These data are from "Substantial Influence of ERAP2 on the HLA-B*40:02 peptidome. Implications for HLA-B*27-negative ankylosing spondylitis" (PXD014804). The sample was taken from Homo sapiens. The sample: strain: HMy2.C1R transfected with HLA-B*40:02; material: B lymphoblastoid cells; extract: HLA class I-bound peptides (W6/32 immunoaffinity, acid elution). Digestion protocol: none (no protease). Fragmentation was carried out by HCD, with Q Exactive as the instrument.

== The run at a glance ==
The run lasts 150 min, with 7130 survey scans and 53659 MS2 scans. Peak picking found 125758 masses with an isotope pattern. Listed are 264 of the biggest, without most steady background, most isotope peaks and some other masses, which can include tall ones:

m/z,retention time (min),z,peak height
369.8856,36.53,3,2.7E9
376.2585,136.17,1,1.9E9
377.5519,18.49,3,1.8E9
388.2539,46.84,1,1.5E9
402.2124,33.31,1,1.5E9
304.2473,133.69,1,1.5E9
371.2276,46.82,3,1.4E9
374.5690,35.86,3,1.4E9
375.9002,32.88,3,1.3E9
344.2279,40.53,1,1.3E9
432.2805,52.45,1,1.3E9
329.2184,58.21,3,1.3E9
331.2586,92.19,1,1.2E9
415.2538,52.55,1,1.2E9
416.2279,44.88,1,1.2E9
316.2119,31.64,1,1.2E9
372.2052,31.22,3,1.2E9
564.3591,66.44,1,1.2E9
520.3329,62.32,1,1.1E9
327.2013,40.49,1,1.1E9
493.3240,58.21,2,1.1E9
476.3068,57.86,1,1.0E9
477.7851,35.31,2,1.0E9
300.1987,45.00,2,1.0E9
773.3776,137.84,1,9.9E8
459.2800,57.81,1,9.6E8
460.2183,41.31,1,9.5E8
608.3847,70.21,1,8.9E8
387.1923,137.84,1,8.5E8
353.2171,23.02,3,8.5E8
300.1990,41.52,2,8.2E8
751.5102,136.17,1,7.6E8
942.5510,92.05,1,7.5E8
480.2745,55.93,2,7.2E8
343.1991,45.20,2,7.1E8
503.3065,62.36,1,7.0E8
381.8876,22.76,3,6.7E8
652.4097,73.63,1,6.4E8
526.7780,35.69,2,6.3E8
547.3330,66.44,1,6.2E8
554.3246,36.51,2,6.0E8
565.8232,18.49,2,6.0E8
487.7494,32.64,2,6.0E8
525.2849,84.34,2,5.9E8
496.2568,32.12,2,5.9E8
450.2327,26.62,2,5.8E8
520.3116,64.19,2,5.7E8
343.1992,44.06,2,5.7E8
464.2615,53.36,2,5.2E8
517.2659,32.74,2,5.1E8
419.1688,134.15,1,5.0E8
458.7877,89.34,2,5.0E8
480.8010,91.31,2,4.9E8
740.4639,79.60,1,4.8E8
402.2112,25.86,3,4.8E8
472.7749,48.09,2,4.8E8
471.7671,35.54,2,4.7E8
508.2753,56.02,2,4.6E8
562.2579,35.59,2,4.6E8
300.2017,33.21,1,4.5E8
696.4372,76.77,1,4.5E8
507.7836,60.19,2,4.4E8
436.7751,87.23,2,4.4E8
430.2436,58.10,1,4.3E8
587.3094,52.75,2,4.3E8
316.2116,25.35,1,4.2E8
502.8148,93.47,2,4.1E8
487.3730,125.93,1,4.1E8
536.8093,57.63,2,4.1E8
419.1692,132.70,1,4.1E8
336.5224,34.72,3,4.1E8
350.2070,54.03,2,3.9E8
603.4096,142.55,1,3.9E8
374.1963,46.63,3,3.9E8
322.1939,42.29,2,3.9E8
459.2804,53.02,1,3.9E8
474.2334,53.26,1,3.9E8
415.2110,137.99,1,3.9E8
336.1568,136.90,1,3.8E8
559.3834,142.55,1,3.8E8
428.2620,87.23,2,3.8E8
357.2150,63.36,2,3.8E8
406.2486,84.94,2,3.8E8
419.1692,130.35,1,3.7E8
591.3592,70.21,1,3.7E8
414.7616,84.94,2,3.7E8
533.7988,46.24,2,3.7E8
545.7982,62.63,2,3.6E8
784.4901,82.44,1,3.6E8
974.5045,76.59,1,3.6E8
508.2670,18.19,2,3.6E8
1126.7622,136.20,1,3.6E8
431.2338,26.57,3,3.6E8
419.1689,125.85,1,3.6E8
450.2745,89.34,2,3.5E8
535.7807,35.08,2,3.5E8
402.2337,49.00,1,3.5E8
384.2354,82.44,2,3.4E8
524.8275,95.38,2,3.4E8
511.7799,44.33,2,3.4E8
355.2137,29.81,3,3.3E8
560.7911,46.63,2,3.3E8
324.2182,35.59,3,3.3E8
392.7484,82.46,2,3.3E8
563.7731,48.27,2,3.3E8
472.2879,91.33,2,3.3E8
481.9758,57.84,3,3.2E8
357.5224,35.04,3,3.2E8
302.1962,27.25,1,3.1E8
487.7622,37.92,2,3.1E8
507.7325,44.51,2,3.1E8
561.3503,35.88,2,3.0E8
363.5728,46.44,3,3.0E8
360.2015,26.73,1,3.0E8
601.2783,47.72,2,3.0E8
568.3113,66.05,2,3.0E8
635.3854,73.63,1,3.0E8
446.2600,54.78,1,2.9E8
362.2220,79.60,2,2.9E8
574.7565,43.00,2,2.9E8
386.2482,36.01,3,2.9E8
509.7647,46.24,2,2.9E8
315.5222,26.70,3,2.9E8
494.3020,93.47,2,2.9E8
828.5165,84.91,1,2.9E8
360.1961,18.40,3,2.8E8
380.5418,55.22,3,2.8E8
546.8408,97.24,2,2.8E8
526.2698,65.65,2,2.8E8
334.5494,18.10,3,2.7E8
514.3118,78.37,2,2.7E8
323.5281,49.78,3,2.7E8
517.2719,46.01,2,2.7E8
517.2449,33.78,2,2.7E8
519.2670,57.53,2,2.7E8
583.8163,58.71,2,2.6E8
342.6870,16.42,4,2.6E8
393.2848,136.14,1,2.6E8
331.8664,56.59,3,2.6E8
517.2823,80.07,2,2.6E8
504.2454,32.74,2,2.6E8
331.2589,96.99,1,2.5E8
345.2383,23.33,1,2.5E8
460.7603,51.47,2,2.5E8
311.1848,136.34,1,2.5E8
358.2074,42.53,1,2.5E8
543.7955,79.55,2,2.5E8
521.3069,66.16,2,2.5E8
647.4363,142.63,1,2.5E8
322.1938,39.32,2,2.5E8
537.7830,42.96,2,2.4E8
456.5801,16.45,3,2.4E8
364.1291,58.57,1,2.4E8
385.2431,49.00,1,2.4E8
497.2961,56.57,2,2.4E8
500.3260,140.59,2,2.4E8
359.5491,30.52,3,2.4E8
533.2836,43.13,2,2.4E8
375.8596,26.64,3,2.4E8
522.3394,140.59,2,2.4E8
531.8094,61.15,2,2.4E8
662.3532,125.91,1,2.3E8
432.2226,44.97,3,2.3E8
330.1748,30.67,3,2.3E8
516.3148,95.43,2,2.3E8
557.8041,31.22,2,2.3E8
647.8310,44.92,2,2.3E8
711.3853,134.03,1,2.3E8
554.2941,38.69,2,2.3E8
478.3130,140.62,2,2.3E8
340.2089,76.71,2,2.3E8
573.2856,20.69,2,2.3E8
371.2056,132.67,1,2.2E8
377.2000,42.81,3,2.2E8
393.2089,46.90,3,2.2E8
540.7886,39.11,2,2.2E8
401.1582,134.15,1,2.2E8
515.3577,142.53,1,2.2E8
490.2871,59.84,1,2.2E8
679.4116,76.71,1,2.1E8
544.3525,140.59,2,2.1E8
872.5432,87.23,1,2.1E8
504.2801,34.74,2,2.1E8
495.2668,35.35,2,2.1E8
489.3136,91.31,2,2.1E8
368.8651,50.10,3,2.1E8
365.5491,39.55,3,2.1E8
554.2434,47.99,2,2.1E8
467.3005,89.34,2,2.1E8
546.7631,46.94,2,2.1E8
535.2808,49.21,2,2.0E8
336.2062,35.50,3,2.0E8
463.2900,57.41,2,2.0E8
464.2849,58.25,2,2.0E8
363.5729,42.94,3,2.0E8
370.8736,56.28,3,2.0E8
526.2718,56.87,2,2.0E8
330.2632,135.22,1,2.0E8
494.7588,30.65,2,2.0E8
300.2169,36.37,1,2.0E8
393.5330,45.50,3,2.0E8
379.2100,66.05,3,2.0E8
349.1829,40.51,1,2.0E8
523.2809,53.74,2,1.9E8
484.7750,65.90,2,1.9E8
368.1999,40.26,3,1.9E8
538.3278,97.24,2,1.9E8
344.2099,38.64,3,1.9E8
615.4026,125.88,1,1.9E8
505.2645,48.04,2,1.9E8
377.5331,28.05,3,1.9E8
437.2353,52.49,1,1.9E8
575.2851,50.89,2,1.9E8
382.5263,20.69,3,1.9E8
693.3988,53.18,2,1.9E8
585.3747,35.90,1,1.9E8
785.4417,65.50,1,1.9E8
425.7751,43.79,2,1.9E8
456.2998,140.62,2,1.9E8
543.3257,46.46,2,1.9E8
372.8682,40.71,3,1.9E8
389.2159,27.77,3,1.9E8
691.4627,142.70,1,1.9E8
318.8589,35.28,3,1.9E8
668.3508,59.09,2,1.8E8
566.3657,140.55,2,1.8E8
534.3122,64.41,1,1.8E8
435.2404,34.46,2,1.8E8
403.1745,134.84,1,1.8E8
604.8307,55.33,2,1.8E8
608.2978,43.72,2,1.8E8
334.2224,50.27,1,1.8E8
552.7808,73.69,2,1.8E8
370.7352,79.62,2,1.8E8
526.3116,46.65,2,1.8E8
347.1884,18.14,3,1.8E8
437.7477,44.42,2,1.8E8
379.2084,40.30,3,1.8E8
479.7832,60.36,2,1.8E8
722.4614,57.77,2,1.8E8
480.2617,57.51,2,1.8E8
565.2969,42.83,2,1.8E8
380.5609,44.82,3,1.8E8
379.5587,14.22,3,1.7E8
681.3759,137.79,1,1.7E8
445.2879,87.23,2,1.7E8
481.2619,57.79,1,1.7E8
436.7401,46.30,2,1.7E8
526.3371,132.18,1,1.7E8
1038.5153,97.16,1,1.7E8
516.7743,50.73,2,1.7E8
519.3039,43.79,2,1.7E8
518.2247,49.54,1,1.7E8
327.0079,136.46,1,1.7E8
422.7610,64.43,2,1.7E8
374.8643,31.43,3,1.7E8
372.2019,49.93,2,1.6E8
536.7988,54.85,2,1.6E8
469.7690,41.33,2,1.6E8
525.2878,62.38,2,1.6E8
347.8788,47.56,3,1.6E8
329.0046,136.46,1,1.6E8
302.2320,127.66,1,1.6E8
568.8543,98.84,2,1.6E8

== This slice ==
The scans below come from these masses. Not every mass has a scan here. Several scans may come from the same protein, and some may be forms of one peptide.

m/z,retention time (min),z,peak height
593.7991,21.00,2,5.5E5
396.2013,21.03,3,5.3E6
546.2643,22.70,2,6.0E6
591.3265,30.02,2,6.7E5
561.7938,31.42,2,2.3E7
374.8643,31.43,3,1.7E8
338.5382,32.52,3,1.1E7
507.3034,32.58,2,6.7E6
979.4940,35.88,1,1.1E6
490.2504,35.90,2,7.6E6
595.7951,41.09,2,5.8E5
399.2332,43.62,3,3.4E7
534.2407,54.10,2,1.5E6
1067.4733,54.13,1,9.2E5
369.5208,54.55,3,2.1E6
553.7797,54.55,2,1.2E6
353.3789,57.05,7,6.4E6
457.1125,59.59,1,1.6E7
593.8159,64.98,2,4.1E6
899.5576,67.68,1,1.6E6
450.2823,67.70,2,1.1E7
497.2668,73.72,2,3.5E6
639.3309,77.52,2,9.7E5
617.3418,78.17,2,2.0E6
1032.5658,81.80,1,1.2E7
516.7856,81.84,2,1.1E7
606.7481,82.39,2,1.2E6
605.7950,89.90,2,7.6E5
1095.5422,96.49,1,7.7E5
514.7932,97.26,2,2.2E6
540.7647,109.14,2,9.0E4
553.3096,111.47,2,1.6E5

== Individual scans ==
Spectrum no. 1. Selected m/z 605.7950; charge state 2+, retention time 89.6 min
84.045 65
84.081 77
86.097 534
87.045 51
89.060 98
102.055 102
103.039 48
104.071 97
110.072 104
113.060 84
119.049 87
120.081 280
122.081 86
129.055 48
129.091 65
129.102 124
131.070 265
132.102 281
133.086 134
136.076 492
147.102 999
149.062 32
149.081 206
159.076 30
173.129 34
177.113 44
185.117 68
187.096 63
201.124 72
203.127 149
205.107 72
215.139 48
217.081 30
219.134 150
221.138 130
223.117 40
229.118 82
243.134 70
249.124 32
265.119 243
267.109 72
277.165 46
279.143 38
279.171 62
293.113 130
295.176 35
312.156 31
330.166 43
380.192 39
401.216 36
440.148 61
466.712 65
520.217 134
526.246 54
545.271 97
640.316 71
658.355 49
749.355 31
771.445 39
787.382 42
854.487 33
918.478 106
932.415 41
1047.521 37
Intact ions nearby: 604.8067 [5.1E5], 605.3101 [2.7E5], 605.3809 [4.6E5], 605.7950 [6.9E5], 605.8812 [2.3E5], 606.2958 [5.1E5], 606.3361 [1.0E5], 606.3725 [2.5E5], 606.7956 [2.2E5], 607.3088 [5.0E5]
Fragment annotation: 132.102 [y1], 279.171 [y2], 545.271 [y4], 658.355 [y5], 771.445 [y6], 918.478 [y7], 1047.521 [y8], 293.113 [b2], 440.148 [b3], 932.415 [b7], 466.712 [b7++], 265.119 [a2], 380.192 [LHE internal], 84.045 [imm E-H2O], 86.097 [imm L/I], 102.055 [imm E], 110.072 [imm H], 120.081 [imm F], 136.076 [imm Y]
Call: YEM[Oxidation]ILHEFL
Confidence in the match: 99%
Alternative assignments: none in contention

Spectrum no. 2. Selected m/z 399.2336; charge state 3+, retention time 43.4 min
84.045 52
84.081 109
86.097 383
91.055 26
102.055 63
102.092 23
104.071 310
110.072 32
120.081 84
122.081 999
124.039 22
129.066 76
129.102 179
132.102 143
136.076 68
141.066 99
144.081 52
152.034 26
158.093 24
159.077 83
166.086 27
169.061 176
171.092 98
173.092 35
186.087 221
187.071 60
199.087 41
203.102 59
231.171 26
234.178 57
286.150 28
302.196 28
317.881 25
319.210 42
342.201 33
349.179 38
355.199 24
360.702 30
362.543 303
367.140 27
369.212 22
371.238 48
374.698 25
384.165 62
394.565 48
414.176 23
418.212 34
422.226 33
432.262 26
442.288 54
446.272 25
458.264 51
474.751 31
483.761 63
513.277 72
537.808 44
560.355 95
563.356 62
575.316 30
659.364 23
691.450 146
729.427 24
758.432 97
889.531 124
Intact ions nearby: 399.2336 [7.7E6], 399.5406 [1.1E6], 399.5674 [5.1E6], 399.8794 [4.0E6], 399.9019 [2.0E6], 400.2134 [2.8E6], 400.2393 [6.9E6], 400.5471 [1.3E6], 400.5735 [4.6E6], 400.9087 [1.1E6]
Fragment annotation: no ion series assigned
Call: no reliable match

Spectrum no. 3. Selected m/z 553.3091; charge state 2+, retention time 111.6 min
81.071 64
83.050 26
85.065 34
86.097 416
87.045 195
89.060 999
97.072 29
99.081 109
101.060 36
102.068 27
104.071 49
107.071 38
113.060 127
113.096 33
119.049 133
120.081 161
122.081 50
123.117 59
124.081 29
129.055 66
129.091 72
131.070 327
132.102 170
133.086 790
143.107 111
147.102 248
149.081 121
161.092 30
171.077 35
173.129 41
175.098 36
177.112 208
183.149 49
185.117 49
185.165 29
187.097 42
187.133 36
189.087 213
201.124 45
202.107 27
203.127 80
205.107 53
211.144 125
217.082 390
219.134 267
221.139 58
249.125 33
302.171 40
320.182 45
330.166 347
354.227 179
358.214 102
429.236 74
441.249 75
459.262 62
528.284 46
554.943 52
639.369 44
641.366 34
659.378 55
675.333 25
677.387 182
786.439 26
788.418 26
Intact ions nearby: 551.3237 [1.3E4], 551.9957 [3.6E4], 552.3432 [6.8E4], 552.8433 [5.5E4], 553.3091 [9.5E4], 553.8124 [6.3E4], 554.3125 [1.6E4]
Fragment annotation: 132.102 [y1], 219.134 [y2], 320.182 [y3], 677.387 [y6], 217.082 [b2], 330.166 [b3], 429.236 [b4], 639.369 [b6], 786.439 [b7], 201.124 [y2-H2O], 659.378 [y6-H2O], 189.087 [a2], 302.171 [a3], 358.214 [PLF internal], 459.262 [PLFT internal], 86.097 [imm L/I], 120.081 [imm F]
Call: SEIVPLFTSL
Confidence in the match: 99%
Alternative assignments: none in contention

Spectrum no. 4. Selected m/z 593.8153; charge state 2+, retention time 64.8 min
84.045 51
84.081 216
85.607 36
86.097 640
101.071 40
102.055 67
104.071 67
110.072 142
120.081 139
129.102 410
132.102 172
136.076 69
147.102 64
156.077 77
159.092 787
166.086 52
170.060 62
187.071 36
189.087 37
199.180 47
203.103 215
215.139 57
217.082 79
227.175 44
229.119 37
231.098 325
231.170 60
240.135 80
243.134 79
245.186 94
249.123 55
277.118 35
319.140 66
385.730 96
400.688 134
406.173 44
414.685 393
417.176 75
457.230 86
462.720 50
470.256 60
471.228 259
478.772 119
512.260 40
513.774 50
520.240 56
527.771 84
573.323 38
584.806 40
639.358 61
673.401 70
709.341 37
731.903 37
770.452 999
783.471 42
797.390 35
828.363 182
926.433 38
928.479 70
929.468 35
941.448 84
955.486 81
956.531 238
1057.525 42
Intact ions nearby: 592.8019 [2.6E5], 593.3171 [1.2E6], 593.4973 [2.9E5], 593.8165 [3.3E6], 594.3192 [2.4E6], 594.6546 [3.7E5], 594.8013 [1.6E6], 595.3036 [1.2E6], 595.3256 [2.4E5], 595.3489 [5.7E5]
Fragment annotation: 132.102 [y1], 231.170 [y2], 673.401 [y6], 770.452 [y7], 385.730 [y7++], 956.531 [y8], 478.772 [y8++], 231.098 [b2], 417.176 [b3], 470.256 [y8-NH3++], 709.341 [b6-H2O], 203.103 [a2], 584.806 [precursor-H2O++], 639.358 [PGRTQV internal], 84.045 [imm E-H2O], 86.097 [imm L/I], 101.071 [imm Q], 102.055 [imm E], 159.092 [imm W]
Call: TEWPGRTQVL
Confidence in the match: 99%
Alternative assignments: none in contention

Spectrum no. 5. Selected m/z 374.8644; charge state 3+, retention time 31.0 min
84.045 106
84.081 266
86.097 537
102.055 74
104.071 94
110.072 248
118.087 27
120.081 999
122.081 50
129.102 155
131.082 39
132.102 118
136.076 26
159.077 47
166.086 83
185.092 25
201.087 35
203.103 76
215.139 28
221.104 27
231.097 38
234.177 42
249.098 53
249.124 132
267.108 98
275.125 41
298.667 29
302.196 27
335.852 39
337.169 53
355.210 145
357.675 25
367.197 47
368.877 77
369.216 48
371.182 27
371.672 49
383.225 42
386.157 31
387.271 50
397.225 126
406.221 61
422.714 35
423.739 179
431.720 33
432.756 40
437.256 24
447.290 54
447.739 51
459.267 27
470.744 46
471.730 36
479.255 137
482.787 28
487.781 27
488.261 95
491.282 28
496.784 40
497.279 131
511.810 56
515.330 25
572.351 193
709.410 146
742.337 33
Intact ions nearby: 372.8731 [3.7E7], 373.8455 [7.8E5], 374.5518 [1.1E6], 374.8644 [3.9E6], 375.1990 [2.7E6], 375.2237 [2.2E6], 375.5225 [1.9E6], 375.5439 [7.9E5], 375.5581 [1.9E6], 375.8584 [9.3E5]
Fragment annotation: 132.102 [y1], 387.271 [y3], 515.330 [y4], 572.351 [y5], 709.410 [y6], 355.210 [y6++], 423.739 [y7++], 488.261 [y8++], 479.255 [y8-H2O++], 249.124 [a2], 249.098 [EH-H2O internal], 267.108 [EH internal], 275.125 [HH internal], 84.045 [imm E-H2O], 86.097 [imm L/I], 102.055 [imm E], 110.072 [imm H], 120.081 [imm F]
Call: FEHHGQVRL
Confidence in the match: 99%
Alternative assignments: none in contention

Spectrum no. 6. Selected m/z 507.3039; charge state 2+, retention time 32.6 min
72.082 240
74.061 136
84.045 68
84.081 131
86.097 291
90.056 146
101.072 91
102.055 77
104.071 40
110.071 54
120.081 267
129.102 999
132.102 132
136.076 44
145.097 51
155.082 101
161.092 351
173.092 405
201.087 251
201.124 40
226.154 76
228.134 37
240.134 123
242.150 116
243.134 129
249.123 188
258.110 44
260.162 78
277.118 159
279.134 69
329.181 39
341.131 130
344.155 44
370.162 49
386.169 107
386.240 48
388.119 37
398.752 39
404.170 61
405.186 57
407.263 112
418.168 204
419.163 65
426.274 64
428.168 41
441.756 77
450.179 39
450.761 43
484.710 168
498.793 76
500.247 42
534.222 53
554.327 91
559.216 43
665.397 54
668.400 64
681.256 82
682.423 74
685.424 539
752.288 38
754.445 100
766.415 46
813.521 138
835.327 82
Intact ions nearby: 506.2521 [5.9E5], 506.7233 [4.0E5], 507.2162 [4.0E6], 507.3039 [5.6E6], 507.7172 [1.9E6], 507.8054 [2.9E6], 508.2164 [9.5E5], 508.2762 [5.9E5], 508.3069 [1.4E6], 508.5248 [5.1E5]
Fragment annotation: 132.102 [y1], 260.162 [y2], 685.424 [y6], 813.521 [y7], 407.263 [y7++], 201.087 [b2], 329.181 [b3], 554.327 [b5], 754.445 [b7], 441.756 [b8++], 242.150 [y2-H2O], 243.134 [y2-NH3], 668.400 [y6-NH3], 398.752 [y7-NH3++], 173.092 [a2], 498.793 [precursor-NH3++], 426.274 [PKTV internal], 72.082 [imm V], 74.061 [imm T], 84.045 [imm E-H2O], 84.081 [imm K-NH3], 86.097 [imm L/I], 101.072 [imm Q], 102.055 [imm E]
Call: AEKPKTVQL
Confidence in the match: 99%
Alternative assignments: none in contention

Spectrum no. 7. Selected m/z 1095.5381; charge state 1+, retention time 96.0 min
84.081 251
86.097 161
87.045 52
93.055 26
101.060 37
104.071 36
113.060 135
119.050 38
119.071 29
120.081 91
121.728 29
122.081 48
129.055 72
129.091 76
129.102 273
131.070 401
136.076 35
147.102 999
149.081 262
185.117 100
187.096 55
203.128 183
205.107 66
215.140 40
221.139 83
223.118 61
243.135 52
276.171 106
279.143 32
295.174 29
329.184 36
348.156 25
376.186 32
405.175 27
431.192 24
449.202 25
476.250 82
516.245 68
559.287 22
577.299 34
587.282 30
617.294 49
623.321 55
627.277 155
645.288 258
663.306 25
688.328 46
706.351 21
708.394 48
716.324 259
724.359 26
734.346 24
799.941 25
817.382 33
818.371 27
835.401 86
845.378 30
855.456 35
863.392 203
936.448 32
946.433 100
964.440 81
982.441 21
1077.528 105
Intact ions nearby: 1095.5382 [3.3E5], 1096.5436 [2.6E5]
Fragment annotation: 708.394 [y6], 855.456 [y7], 516.245 [b4], 645.288 [b5], 716.324 [b6], 863.392 [b7], 964.440 [b8], 215.140 [y2-H2O], 627.277 [b5-H2O], 845.378 [b7-H2O], 946.433 [b8-H2O], 617.294 [a5], 688.328 [a6], 835.401 [a7], 936.448 [a8], 1077.528 [precursor-H2O], 329.184 [KEA internal], 348.156 [EAF internal], 449.202 [EAFT internal], 476.250 [FKEA internal], 84.081 [imm K-NH3], 86.097 [imm L/I], 120.081 [imm F]
Call: [Gln->pyro-Glu]-QEFKEAFTL
Confidence in the match: 50%
Alternative assignments: [Gln->pyro-Glu]-QEFKEAFTI (50%)

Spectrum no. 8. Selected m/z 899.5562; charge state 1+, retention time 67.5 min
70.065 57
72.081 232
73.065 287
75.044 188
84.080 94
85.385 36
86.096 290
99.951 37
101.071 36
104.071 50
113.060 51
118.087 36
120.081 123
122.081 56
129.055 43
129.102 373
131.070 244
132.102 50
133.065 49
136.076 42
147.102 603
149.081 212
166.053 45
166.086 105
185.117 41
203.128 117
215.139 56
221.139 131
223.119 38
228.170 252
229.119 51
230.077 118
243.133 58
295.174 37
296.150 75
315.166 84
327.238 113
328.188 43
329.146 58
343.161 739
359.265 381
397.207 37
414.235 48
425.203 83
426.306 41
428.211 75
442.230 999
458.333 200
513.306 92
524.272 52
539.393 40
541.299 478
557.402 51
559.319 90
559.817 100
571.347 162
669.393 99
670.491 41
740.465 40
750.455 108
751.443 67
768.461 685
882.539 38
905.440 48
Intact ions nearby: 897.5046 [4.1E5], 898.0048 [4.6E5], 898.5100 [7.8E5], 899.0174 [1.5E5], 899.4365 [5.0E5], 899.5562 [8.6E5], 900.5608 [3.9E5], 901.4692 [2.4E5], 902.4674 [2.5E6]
Fragment annotation: 132.102 [y1], 359.265 [y3], 458.333 [y4], 557.402 [y5], 670.491 [y6], 230.077 [b2], 343.161 [b3], 442.230 [b4], 541.299 [b5], 669.393 [b6], 768.461 [b7], 425.203 [b4-NH3], 524.272 [b5-NH3], 750.455 [b7-H2O], 315.166 [a3], 414.235 [a4], 513.306 [a5], 740.465 [a7], 228.170 [VK internal], 229.119 [DI internal], 327.238 [VVK internal], 328.188 [DIV internal], 426.306 [VVKV internal], 72.081 [imm V], 84.080 [imm K-NH3], 86.096 [imm L/I]
Call: NDIVVKVL
Confidence in the match: 99%
Alternative assignments: none in contention

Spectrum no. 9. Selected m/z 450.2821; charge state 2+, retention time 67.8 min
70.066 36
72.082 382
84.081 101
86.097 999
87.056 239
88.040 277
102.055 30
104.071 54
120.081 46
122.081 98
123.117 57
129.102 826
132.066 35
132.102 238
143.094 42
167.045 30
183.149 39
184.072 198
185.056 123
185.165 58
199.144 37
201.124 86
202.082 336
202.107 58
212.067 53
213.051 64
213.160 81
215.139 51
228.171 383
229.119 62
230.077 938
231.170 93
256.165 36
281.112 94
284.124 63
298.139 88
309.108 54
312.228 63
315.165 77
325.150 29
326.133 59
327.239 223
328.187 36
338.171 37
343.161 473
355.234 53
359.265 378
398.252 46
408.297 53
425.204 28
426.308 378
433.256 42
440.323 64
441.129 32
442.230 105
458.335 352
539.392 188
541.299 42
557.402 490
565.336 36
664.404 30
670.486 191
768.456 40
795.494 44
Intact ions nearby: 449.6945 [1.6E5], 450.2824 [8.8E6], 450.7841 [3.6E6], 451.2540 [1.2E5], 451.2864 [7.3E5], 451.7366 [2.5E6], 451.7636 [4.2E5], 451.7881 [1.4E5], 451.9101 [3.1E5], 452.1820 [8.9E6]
The same neutral mass as scan 8, at another charge and at about the same time. Recurring here: scan 8's b4, b5, b7, y1, y3, y4, y5 and y6.
Fragment annotation: 132.102 [y1], 231.170 [y2], 359.265 [y3], 458.335 [y4], 557.402 [y5], 670.486 [y6], 230.077 [b2], 343.161 [b3], 442.230 [b4], 541.299 [b5], 768.456 [b7], 213.160 [y2-H2O], 440.323 [y4-H2O], 212.067 [b2-H2O], 213.051 [b2-NH3], 325.150 [b3-H2O], 326.133 [b3-NH3], 425.204 [b4-NH3], 87.056 [a1], 202.082 [a2], 315.165 [a3], 199.144 [VV internal], 201.124 [DI-CO internal], 228.171 [VK internal], 229.119 [DI internal], 312.228 [IVV internal], 327.239 [VVK internal], 328.187 [DIV internal], 426.308 [VVKV internal], 72.082 [imm V], 84.081 [imm K-NH3], 86.097 [imm L/I], 88.040 [imm D]
Call: NDIVVKVL
Confidence in the match: 99%
Alternative assignments: none in contention

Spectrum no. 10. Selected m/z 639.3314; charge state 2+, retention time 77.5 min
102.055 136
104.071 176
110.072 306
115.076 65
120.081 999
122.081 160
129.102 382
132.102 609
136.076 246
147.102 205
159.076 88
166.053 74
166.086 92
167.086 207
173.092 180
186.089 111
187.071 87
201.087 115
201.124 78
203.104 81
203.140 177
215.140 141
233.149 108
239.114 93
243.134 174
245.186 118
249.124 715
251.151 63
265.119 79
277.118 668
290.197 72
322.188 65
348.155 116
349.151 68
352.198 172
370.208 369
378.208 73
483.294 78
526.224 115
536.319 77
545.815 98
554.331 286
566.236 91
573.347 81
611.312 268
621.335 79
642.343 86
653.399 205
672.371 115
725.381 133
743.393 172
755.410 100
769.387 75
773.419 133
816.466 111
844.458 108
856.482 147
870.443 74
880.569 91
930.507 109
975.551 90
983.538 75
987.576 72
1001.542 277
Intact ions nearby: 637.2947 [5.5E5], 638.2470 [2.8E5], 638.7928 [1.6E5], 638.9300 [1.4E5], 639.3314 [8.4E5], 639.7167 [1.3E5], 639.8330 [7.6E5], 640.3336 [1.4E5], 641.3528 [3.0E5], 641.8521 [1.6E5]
Fragment annotation: 132.102 [y1], 233.149 [y2], 370.208 [y3], 483.294 [y4], 554.331 [y5], 653.399 [y6], 816.466 [y7], 930.507 [y8], 1001.542 [y9], 277.118 [b2], 348.155 [b3], 215.140 [y2-H2O], 352.198 [y3-H2O], 536.319 [y5-H2O], 983.538 [y9-H2O], 249.124 [a2], 173.092 [EA-CO internal], 186.089 [AN internal], 201.087 [EA internal], 239.114 [HT internal], 251.151 [IH internal], 322.188 [AIH internal], 349.151 [ANY internal], 102.055 [imm E], 110.072 [imm H], 120.081 [imm F], 136.076 [imm Y]
Call: FEANYVAIHTL
Confidence in the match: 99%
Alternative assignments: none in contention

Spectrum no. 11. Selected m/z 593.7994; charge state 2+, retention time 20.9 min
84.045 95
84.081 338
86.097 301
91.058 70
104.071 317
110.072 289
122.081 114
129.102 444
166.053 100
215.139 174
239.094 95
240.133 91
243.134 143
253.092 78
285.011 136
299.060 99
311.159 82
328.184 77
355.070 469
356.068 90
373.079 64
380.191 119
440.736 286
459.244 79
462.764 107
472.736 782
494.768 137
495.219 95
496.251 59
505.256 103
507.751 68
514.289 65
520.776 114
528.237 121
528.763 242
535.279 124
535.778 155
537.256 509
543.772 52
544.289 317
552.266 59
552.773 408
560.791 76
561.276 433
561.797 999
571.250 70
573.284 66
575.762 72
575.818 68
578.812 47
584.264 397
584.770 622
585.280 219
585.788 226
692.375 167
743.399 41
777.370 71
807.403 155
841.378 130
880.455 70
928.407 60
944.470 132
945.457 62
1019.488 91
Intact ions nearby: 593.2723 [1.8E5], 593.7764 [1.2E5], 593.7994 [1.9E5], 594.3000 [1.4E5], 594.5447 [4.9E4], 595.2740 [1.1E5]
Fragment annotation: 692.375 [y5], 807.403 [y6], 944.470 [y7], 472.736 [y7++], 537.256 [y8++], 243.134 [b2], 380.191 [b3], 495.219 [b4], 440.736 [y7-CH4SO++], 505.256 [y8-CH4SO++], 215.139 [a2], 561.797 [precursor-CH4SO++], 585.280 [precursor-NH3++], 84.045 [imm E-H2O], 84.081 [imm K-NH3], 86.097 [imm L/I], 110.072 [imm H]
Call: IEHDKREM[Oxidation]I
Confidence in the match: 99%
Alternative assignments: none in contention

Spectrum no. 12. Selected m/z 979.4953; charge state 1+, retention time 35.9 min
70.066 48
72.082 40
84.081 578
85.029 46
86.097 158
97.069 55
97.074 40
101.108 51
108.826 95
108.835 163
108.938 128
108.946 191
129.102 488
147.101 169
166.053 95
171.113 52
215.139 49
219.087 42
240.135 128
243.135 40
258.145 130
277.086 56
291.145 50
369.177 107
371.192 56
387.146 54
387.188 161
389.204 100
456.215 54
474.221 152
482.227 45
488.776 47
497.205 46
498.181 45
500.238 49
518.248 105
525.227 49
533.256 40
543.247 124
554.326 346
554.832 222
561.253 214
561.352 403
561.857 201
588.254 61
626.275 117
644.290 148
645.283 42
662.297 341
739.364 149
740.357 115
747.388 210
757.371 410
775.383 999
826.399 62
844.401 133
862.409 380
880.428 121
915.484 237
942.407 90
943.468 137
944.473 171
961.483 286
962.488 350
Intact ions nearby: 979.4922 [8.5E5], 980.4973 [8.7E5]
Fragment annotation: 258.145 [b2], 387.188 [b3], 474.221 [b4], 561.253 [b5], 662.297 [b6], 775.383 [b7], 456.215 [b4-H2O], 543.247 [b5-H2O], 644.290 [b6-H2O], 757.371 [b7-H2O], 844.401 [b8-H2O], 101.108 [a1], 533.256 [a5], 747.388 [a7], 961.483 [precursor-H2O], 389.204 [SSTL internal], 72.082 [imm V], 84.081 [imm K-NH3], 86.097 [imm L/I]
Call: KEESSTLSV
Confidence in the match: 99%
Alternative assignments: none in contention

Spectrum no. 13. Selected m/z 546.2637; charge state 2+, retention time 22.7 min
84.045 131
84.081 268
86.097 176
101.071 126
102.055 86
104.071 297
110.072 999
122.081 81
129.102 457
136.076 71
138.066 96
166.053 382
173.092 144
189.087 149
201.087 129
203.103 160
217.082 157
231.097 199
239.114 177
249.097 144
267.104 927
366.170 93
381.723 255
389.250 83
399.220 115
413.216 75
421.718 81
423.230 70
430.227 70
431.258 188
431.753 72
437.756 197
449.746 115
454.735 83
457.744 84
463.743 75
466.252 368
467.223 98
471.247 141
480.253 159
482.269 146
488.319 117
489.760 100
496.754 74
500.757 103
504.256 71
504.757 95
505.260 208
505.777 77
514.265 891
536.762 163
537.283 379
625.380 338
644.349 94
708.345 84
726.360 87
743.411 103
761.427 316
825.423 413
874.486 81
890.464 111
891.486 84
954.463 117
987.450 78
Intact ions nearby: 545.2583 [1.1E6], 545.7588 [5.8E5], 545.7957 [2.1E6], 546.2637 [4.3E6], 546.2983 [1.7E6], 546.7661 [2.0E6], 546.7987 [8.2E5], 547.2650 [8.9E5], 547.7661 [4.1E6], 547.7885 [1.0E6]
Fragment annotation: 166.053 [y1], 267.104 [y2], 366.170 [y3], 217.082 [b2], 726.360 [b6], 825.423 [b7], 413.216 [b7++], 463.743 [b8++], 102.055 [y1-CH4SO], 203.103 [y2-CH4SO], 708.345 [b6-H2O], 454.735 [b8-H2O++], 189.087 [a2], 514.265 [precursor-CH4SO++], 84.045 [imm Q-NH3], 101.071 [imm Q]
Call: DTQRPQVTM[Oxidation]
Confidence in the match: 55%
Alternative assignments: none in contention

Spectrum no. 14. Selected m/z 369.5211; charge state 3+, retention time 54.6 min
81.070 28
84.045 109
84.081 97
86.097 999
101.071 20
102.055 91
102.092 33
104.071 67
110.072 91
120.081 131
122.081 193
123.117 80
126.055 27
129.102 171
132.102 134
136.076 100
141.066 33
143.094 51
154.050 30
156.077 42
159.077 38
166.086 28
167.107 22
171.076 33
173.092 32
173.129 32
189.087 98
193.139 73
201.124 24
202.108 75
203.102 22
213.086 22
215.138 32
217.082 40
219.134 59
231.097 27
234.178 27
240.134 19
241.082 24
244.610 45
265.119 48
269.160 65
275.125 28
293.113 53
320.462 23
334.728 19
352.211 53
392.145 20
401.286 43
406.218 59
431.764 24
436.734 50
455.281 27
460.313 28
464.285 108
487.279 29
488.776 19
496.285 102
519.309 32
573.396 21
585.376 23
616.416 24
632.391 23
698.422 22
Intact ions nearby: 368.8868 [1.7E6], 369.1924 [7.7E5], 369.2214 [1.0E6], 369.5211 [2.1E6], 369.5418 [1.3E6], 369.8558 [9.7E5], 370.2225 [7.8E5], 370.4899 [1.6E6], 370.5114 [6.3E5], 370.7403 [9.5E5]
Fragment annotation: 132.102 [y1], 269.160 [y2], 406.218 [y3], 519.309 [y4], 632.391 [y5], 217.082 [b2], 436.734 [y7-H2O++], 189.087 [a2], 84.045 [imm E-H2O], 86.097 [imm L/I], 102.055 [imm E], 110.072 [imm H]
Call: SEEELIHHL
Confidence in the match: 95%
Alternative assignments: none in contention

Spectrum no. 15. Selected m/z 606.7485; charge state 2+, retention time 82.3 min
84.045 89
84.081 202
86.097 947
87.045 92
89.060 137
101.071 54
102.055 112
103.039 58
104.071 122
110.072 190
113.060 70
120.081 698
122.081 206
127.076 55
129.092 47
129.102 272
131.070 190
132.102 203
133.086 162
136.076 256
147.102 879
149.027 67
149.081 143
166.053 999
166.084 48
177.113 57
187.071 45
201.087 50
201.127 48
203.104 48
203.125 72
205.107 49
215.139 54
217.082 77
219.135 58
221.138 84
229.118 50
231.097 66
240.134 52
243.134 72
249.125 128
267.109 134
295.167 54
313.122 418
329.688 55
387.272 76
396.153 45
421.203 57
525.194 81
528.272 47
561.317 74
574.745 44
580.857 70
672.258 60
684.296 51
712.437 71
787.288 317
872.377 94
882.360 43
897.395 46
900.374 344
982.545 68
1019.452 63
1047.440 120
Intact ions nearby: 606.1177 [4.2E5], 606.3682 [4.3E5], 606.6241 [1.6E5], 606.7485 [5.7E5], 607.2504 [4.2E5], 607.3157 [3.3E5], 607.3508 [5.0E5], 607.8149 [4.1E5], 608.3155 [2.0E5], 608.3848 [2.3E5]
Fragment annotation: 166.053 [y1], 313.122 [y2], 267.109 [b2], 396.153 [b3], 525.194 [b4], 672.258 [b5], 787.288 [b6], 900.374 [b7], 1047.440 [b8], 249.125 [y2-CH4SO], 882.360 [b7-H2O], 872.377 [a7], 1019.452 [a8], 574.745 [precursor-CH4SO++], 229.118 [DL internal], 84.045 [imm E-H2O], 86.097 [imm L/I], 102.055 [imm E], 110.072 [imm H], 120.081 [imm F]
Call: HEEEFDLFM[Oxidation]
Confidence in the match: 99%
Alternative assignments: none in contention

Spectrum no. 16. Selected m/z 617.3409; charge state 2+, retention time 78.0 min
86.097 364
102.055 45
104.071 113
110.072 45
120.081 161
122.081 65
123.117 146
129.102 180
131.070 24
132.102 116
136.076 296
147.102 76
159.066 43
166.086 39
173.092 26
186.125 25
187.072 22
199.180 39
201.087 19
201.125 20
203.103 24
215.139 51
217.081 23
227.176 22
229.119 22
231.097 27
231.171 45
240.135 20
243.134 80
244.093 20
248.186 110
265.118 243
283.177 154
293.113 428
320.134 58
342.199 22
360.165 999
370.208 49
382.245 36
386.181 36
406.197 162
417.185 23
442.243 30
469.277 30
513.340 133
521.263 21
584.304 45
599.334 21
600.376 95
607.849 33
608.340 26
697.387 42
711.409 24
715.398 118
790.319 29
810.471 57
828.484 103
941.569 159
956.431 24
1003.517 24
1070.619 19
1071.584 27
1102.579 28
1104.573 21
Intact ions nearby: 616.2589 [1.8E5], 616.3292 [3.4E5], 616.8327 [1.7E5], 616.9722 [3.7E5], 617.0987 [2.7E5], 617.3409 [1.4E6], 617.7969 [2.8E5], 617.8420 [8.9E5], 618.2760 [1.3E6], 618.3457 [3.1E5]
Fragment annotation: 132.102 [y1], 231.171 [y2], 513.340 [y5], 600.376 [y6], 715.398 [y7], 828.484 [y8], 941.569 [y9], 1070.619 [y10], 293.113 [b2], 406.197 [b3], 1003.517 [b9], 1102.579 [b10], 697.387 [y7-H2O], 810.471 [y8-H2O], 265.118 [a2], 608.340 [precursor-H2O++], 186.125 [GK internal], 199.180 [LL-CO internal], 201.125 [LD-CO internal], 215.139 [EL-CO internal], 227.176 [LL internal], 229.119 [LD internal], 243.134 [EL internal], 283.177 [PGK internal], 370.208 [SPGK internal], 382.245 [PGKV internal], 86.097 [imm L/I], 102.055 [imm E], 136.076 [imm Y]
Call: YELLDSPGKVL
Confidence in the match: 99%
Alternative assignments: none in contention

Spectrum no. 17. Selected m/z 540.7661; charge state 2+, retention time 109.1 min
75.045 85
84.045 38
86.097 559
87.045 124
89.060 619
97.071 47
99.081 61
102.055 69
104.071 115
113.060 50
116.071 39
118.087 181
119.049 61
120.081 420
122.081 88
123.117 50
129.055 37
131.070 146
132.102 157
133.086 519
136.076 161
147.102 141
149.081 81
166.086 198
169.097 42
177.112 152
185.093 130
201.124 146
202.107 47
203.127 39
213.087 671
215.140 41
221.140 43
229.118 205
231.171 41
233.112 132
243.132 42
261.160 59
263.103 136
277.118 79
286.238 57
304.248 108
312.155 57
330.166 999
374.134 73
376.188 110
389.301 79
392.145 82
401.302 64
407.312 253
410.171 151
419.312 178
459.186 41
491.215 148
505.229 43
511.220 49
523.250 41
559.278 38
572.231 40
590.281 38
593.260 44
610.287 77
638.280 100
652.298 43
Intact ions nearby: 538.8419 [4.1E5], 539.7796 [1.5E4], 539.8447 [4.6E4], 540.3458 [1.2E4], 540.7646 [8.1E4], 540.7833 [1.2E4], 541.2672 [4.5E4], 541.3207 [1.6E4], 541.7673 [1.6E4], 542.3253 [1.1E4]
Fragment annotation: 118.087 [y1], 233.112 [y2], 330.166 [y3], 229.118 [b2], 376.188 [b3], 491.215 [b4], 638.280 [b5], 312.155 [y3-H2O], 201.124 [a2], 610.287 [a5], 374.134 [EFD-H2O internal], 392.145 [EFD internal], 410.171 [FDF internal], 84.045 [imm E-H2O], 86.097 [imm L/I], 102.055 [imm E], 120.081 [imm F]
Call: VEFDFIPDV
Confidence in the match: 99%
Alternative assignments: none in contention

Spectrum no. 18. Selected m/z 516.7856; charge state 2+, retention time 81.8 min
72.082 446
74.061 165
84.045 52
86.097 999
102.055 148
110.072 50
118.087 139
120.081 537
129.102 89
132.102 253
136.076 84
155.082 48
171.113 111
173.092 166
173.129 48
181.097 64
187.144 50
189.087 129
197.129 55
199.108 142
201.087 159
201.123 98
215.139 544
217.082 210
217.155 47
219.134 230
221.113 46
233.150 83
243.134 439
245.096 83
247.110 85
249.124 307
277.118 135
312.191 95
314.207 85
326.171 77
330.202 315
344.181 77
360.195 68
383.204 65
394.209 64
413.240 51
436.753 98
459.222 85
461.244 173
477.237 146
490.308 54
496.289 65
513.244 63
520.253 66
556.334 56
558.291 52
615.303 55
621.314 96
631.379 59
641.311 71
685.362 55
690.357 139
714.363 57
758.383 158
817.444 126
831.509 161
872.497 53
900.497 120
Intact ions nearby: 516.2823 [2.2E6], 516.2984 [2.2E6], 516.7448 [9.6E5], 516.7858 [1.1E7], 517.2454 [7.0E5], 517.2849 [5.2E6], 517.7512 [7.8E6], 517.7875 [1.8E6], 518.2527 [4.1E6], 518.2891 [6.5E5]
Fragment annotation: 132.102 [y1], 233.150 [y2], 330.202 [y3], 477.237 [y4], 243.134 [b2], 344.181 [b3], 556.334 [b5], 312.191 [y3-H2O], 413.240 [y4-CH4SO], 459.222 [y4-H2O], 558.291 [y5-H2O], 326.171 [b3-H2O], 685.362 [b6-H2O], 215.139 [a2], 171.113 [PT-CO internal], 181.097 [PT-H2O internal], 199.108 [PT internal], 245.096 [M[Oxidation]P internal], 247.110 [VM[Oxidation] internal], 314.207 [TLV internal], 360.195 [LVM[Oxidation] internal], 461.244 [TLVM[Oxidation] internal], 72.082 [imm V], 74.061 [imm T], 84.045 [imm E-H2O], 86.097 [imm L/I], 102.055 [imm E]
Call: LETLVM[Oxidation]PTL
Confidence in the match: 99%
Alternative assignments: none in contention

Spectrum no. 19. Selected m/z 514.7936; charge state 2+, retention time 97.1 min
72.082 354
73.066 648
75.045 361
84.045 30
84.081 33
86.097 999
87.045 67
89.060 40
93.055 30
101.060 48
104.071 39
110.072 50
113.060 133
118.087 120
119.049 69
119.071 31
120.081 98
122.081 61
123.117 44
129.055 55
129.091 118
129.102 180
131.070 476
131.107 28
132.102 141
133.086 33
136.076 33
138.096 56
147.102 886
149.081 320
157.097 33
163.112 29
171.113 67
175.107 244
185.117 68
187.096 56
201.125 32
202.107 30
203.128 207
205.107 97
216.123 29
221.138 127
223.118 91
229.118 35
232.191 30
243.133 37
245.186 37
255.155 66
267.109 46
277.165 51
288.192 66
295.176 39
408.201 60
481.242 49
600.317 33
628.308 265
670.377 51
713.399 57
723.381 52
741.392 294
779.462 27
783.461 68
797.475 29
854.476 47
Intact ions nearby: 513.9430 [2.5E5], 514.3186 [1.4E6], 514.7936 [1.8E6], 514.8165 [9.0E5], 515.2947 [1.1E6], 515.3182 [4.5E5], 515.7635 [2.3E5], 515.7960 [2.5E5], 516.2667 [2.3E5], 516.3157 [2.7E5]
Fragment annotation: 118.087 [y1], 175.107 [y2], 288.192 [y3], 267.109 [b2], 481.242 [b4], 628.308 [b5], 741.392 [b6], 854.476 [b7], 157.097 [y2-H2O], 723.381 [b6-H2O], 600.317 [a5], 713.399 [a6], 72.082 [imm V], 84.045 [imm E-H2O], 86.097 [imm L/I], 110.072 [imm H], 120.081 [imm F]
Call: HETLFILGV
Confidence in the match: 99%
Alternative assignments: none in contention

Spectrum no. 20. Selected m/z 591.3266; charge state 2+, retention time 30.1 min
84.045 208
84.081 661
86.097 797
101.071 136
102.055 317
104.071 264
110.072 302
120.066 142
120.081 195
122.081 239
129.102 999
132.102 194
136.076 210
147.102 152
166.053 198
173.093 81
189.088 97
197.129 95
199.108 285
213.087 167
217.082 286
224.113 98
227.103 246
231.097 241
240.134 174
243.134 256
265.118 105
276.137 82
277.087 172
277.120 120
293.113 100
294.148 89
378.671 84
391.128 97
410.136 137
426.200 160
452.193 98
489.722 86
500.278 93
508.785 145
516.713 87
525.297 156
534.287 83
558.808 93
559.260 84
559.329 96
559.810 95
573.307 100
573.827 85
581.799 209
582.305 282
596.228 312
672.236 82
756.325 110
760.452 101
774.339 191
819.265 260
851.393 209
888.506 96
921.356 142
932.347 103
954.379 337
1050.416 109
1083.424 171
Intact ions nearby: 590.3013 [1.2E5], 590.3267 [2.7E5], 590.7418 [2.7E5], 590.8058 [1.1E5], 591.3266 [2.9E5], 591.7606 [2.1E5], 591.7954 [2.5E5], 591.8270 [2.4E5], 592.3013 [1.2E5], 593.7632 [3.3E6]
Fragment annotation: 294.148 [y2], 760.452 [b6], 888.506 [b7], 508.785 [b8++], 276.137 [y2-H2O], 277.120 [y2-NH3], 240.134 [b2-H2O], 500.278 [b8-NH3++], 84.045 [imm E-H2O], 84.081 [imm K-NH3], 101.071 [imm Q], 102.055 [imm E], 120.081 [imm F]
Call: KERAFKQQF
Confidence in the match: 70%
Alternative assignments: none in contention

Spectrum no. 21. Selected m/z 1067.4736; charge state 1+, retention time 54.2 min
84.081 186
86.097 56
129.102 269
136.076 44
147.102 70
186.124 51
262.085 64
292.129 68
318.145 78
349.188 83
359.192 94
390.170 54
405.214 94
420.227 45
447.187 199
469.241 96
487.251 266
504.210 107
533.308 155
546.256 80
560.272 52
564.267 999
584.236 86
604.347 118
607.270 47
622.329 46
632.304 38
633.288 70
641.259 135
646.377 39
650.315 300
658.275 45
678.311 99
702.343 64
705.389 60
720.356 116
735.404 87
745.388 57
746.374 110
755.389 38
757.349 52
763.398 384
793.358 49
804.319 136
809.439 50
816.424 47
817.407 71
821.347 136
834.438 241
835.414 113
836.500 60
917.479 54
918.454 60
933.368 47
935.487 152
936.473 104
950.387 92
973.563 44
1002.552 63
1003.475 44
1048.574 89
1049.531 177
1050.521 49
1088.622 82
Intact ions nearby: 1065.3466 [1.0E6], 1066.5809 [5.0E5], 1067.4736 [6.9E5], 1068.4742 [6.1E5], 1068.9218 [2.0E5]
Fragment annotation: 564.267 [y5], 678.311 [y6], 390.170 [b3], 504.210 [b4], 658.275 [b6], 821.347 [b7], 950.387 [b8], 546.256 [y5-H2O], 584.236 [b5-NH3], 641.259 [b6-NH3], 757.349 [b7-CH4SO], 804.319 [b7-NH3], 933.368 [b8-NH3], 793.358 [a7], 1003.475 [precursor-CH4SO], 318.145 [PGY internal], 447.187 [PGYE internal], 86.097 [imm L/I], 136.076 [imm Y]
Call: LEM[Oxidation]NPGYEV
Confidence in the match: 99%
Alternative assignments: none in contention
Probably co-isolated: TEKQYIATI (1+), giving 359.192 [b3], 487.251 [b4], 650.315 [b5], 763.398 [b6], 834.438 [b7], 935.487 [b8]

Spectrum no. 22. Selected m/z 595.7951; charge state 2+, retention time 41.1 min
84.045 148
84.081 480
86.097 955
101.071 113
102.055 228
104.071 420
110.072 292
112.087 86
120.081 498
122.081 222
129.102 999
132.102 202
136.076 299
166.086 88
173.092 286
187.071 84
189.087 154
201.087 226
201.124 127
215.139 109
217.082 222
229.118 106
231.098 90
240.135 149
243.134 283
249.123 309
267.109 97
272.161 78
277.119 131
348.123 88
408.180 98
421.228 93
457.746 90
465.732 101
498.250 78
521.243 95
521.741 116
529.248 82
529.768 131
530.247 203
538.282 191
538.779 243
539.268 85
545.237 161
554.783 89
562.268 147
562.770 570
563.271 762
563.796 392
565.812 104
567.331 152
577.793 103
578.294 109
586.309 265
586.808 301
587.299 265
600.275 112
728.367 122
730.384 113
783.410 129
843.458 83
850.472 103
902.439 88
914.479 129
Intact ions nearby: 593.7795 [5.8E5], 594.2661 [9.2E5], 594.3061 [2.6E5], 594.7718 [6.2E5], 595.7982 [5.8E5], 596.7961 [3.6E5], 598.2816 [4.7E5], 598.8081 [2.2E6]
Fragment annotation: 132.102 [y1], 408.180 [y3], 545.237 [y4], 914.479 [y7], 457.746 [y7++], 277.119 [b2], 783.410 [b6], 465.732 [b7++], 530.247 [b8++], 243.134 [y2-H2O], 521.243 [b8-H2O++], 521.741 [b8-NH3++], 249.123 [a2], 563.796 [precursor-CH4SO++], 84.045 [imm E-H2O], 84.081 [imm K-NH3], 86.097 [imm L/I], 101.071 [imm Q], 102.055 [imm E], 110.072 [imm H], 120.081 [imm F]
Call: FEKQLHM[Oxidation]EL
Confidence in the match: 95%
Alternative assignments: none in contention

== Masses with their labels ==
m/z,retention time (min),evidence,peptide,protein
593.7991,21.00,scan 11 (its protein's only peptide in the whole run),IEHDKREM[Oxidation]I,RAP1GDS1 (rests on one peptide)
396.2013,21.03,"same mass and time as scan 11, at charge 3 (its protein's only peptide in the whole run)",IEHDKREM[Oxidation]I,RAP1GDS1 (rests on one peptide)
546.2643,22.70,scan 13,DTQRPQVTM[Oxidation] (uncertain),-
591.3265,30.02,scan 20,KERAFKQQF (uncertain),"MFN1, if the peptide is right"
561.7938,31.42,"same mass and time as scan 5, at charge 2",FEHHGQVRL,GTF2H2 (or a close relative)
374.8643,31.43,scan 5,FEHHGQVRL,GTF2H2 (or a close relative)
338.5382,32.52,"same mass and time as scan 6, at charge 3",AEKPKTVQL,ECPAS
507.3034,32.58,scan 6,AEKPKTVQL,ECPAS
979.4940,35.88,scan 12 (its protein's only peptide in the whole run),KEESSTLSV,FBXO5 (rests on one peptide)
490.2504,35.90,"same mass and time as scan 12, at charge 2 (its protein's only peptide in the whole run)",KEESSTLSV,FBXO5 (rests on one peptide)
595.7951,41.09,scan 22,FEKQLHM[Oxidation]EL,POLRMT
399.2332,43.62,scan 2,unassigned,-
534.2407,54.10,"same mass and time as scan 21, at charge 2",LEM[Oxidation]NPGYEV,SMARCA4 (or a close relative)
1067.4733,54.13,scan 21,LEM[Oxidation]NPGYEV,SMARCA4 (or a close relative)
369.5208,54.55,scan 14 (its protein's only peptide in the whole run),SEEELIHHL,ADNP2 (rests on one peptide)
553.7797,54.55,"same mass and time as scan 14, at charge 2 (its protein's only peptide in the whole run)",SEEELIHHL,ADNP2 (rests on one peptide)
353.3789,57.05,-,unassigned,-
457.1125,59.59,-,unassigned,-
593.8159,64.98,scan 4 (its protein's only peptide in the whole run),TEWPGRTQVL,FPGS (rests on one peptide)
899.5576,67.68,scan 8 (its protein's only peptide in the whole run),NDIVVKVL,ILK (rests on one peptide)
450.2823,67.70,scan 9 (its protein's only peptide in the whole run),NDIVVKVL,ILK (rests on one peptide)
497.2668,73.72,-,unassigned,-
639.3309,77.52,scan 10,FEANYVAIHTL,OGA
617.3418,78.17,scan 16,YELLDSPGKVL,PAICS
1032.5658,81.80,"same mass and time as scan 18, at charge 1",LETLVM[Oxidation]PTL,PPP2R1B
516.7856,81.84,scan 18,LETLVM[Oxidation]PTL,PPP2R1B
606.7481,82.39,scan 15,HEEEFDLFM[Oxidation],SMARCA4
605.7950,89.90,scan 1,YEM[Oxidation]ILHEFL,VPS41
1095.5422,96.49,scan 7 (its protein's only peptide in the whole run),[Gln->pyro-Glu]-QEFKEAFTL (I or L uncertain),MYL5 (or a close relative) (rests on one peptide)
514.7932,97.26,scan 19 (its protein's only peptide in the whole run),HETLFILGV,FDXACB1 (rests on one peptide)
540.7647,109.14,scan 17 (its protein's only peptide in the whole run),VEFDFIPDV,PSAT1 (rests on one peptide)
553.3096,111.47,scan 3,SEIVPLFTSL,PPP2R1B

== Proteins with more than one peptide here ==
- Scans 3 and 18: 2 peptides of Serine/threonine-protein phosphatase 2A 65 kDa regulatory subunit A beta isoform (PPP2R1B, P30154). These scans cover residues 215-224 and 252-260 of its 601 residues.
- Scans 15 and 21: 2 peptides of SWI/SNF-related matrix-associated actin-dependent regulator of chromatin subfamily A member 4 (SMARCA4, P51532). These scans cover residues 643-651 and 1309-1317 of its 1647 residues. 1 of the peptides could also come from a close relative.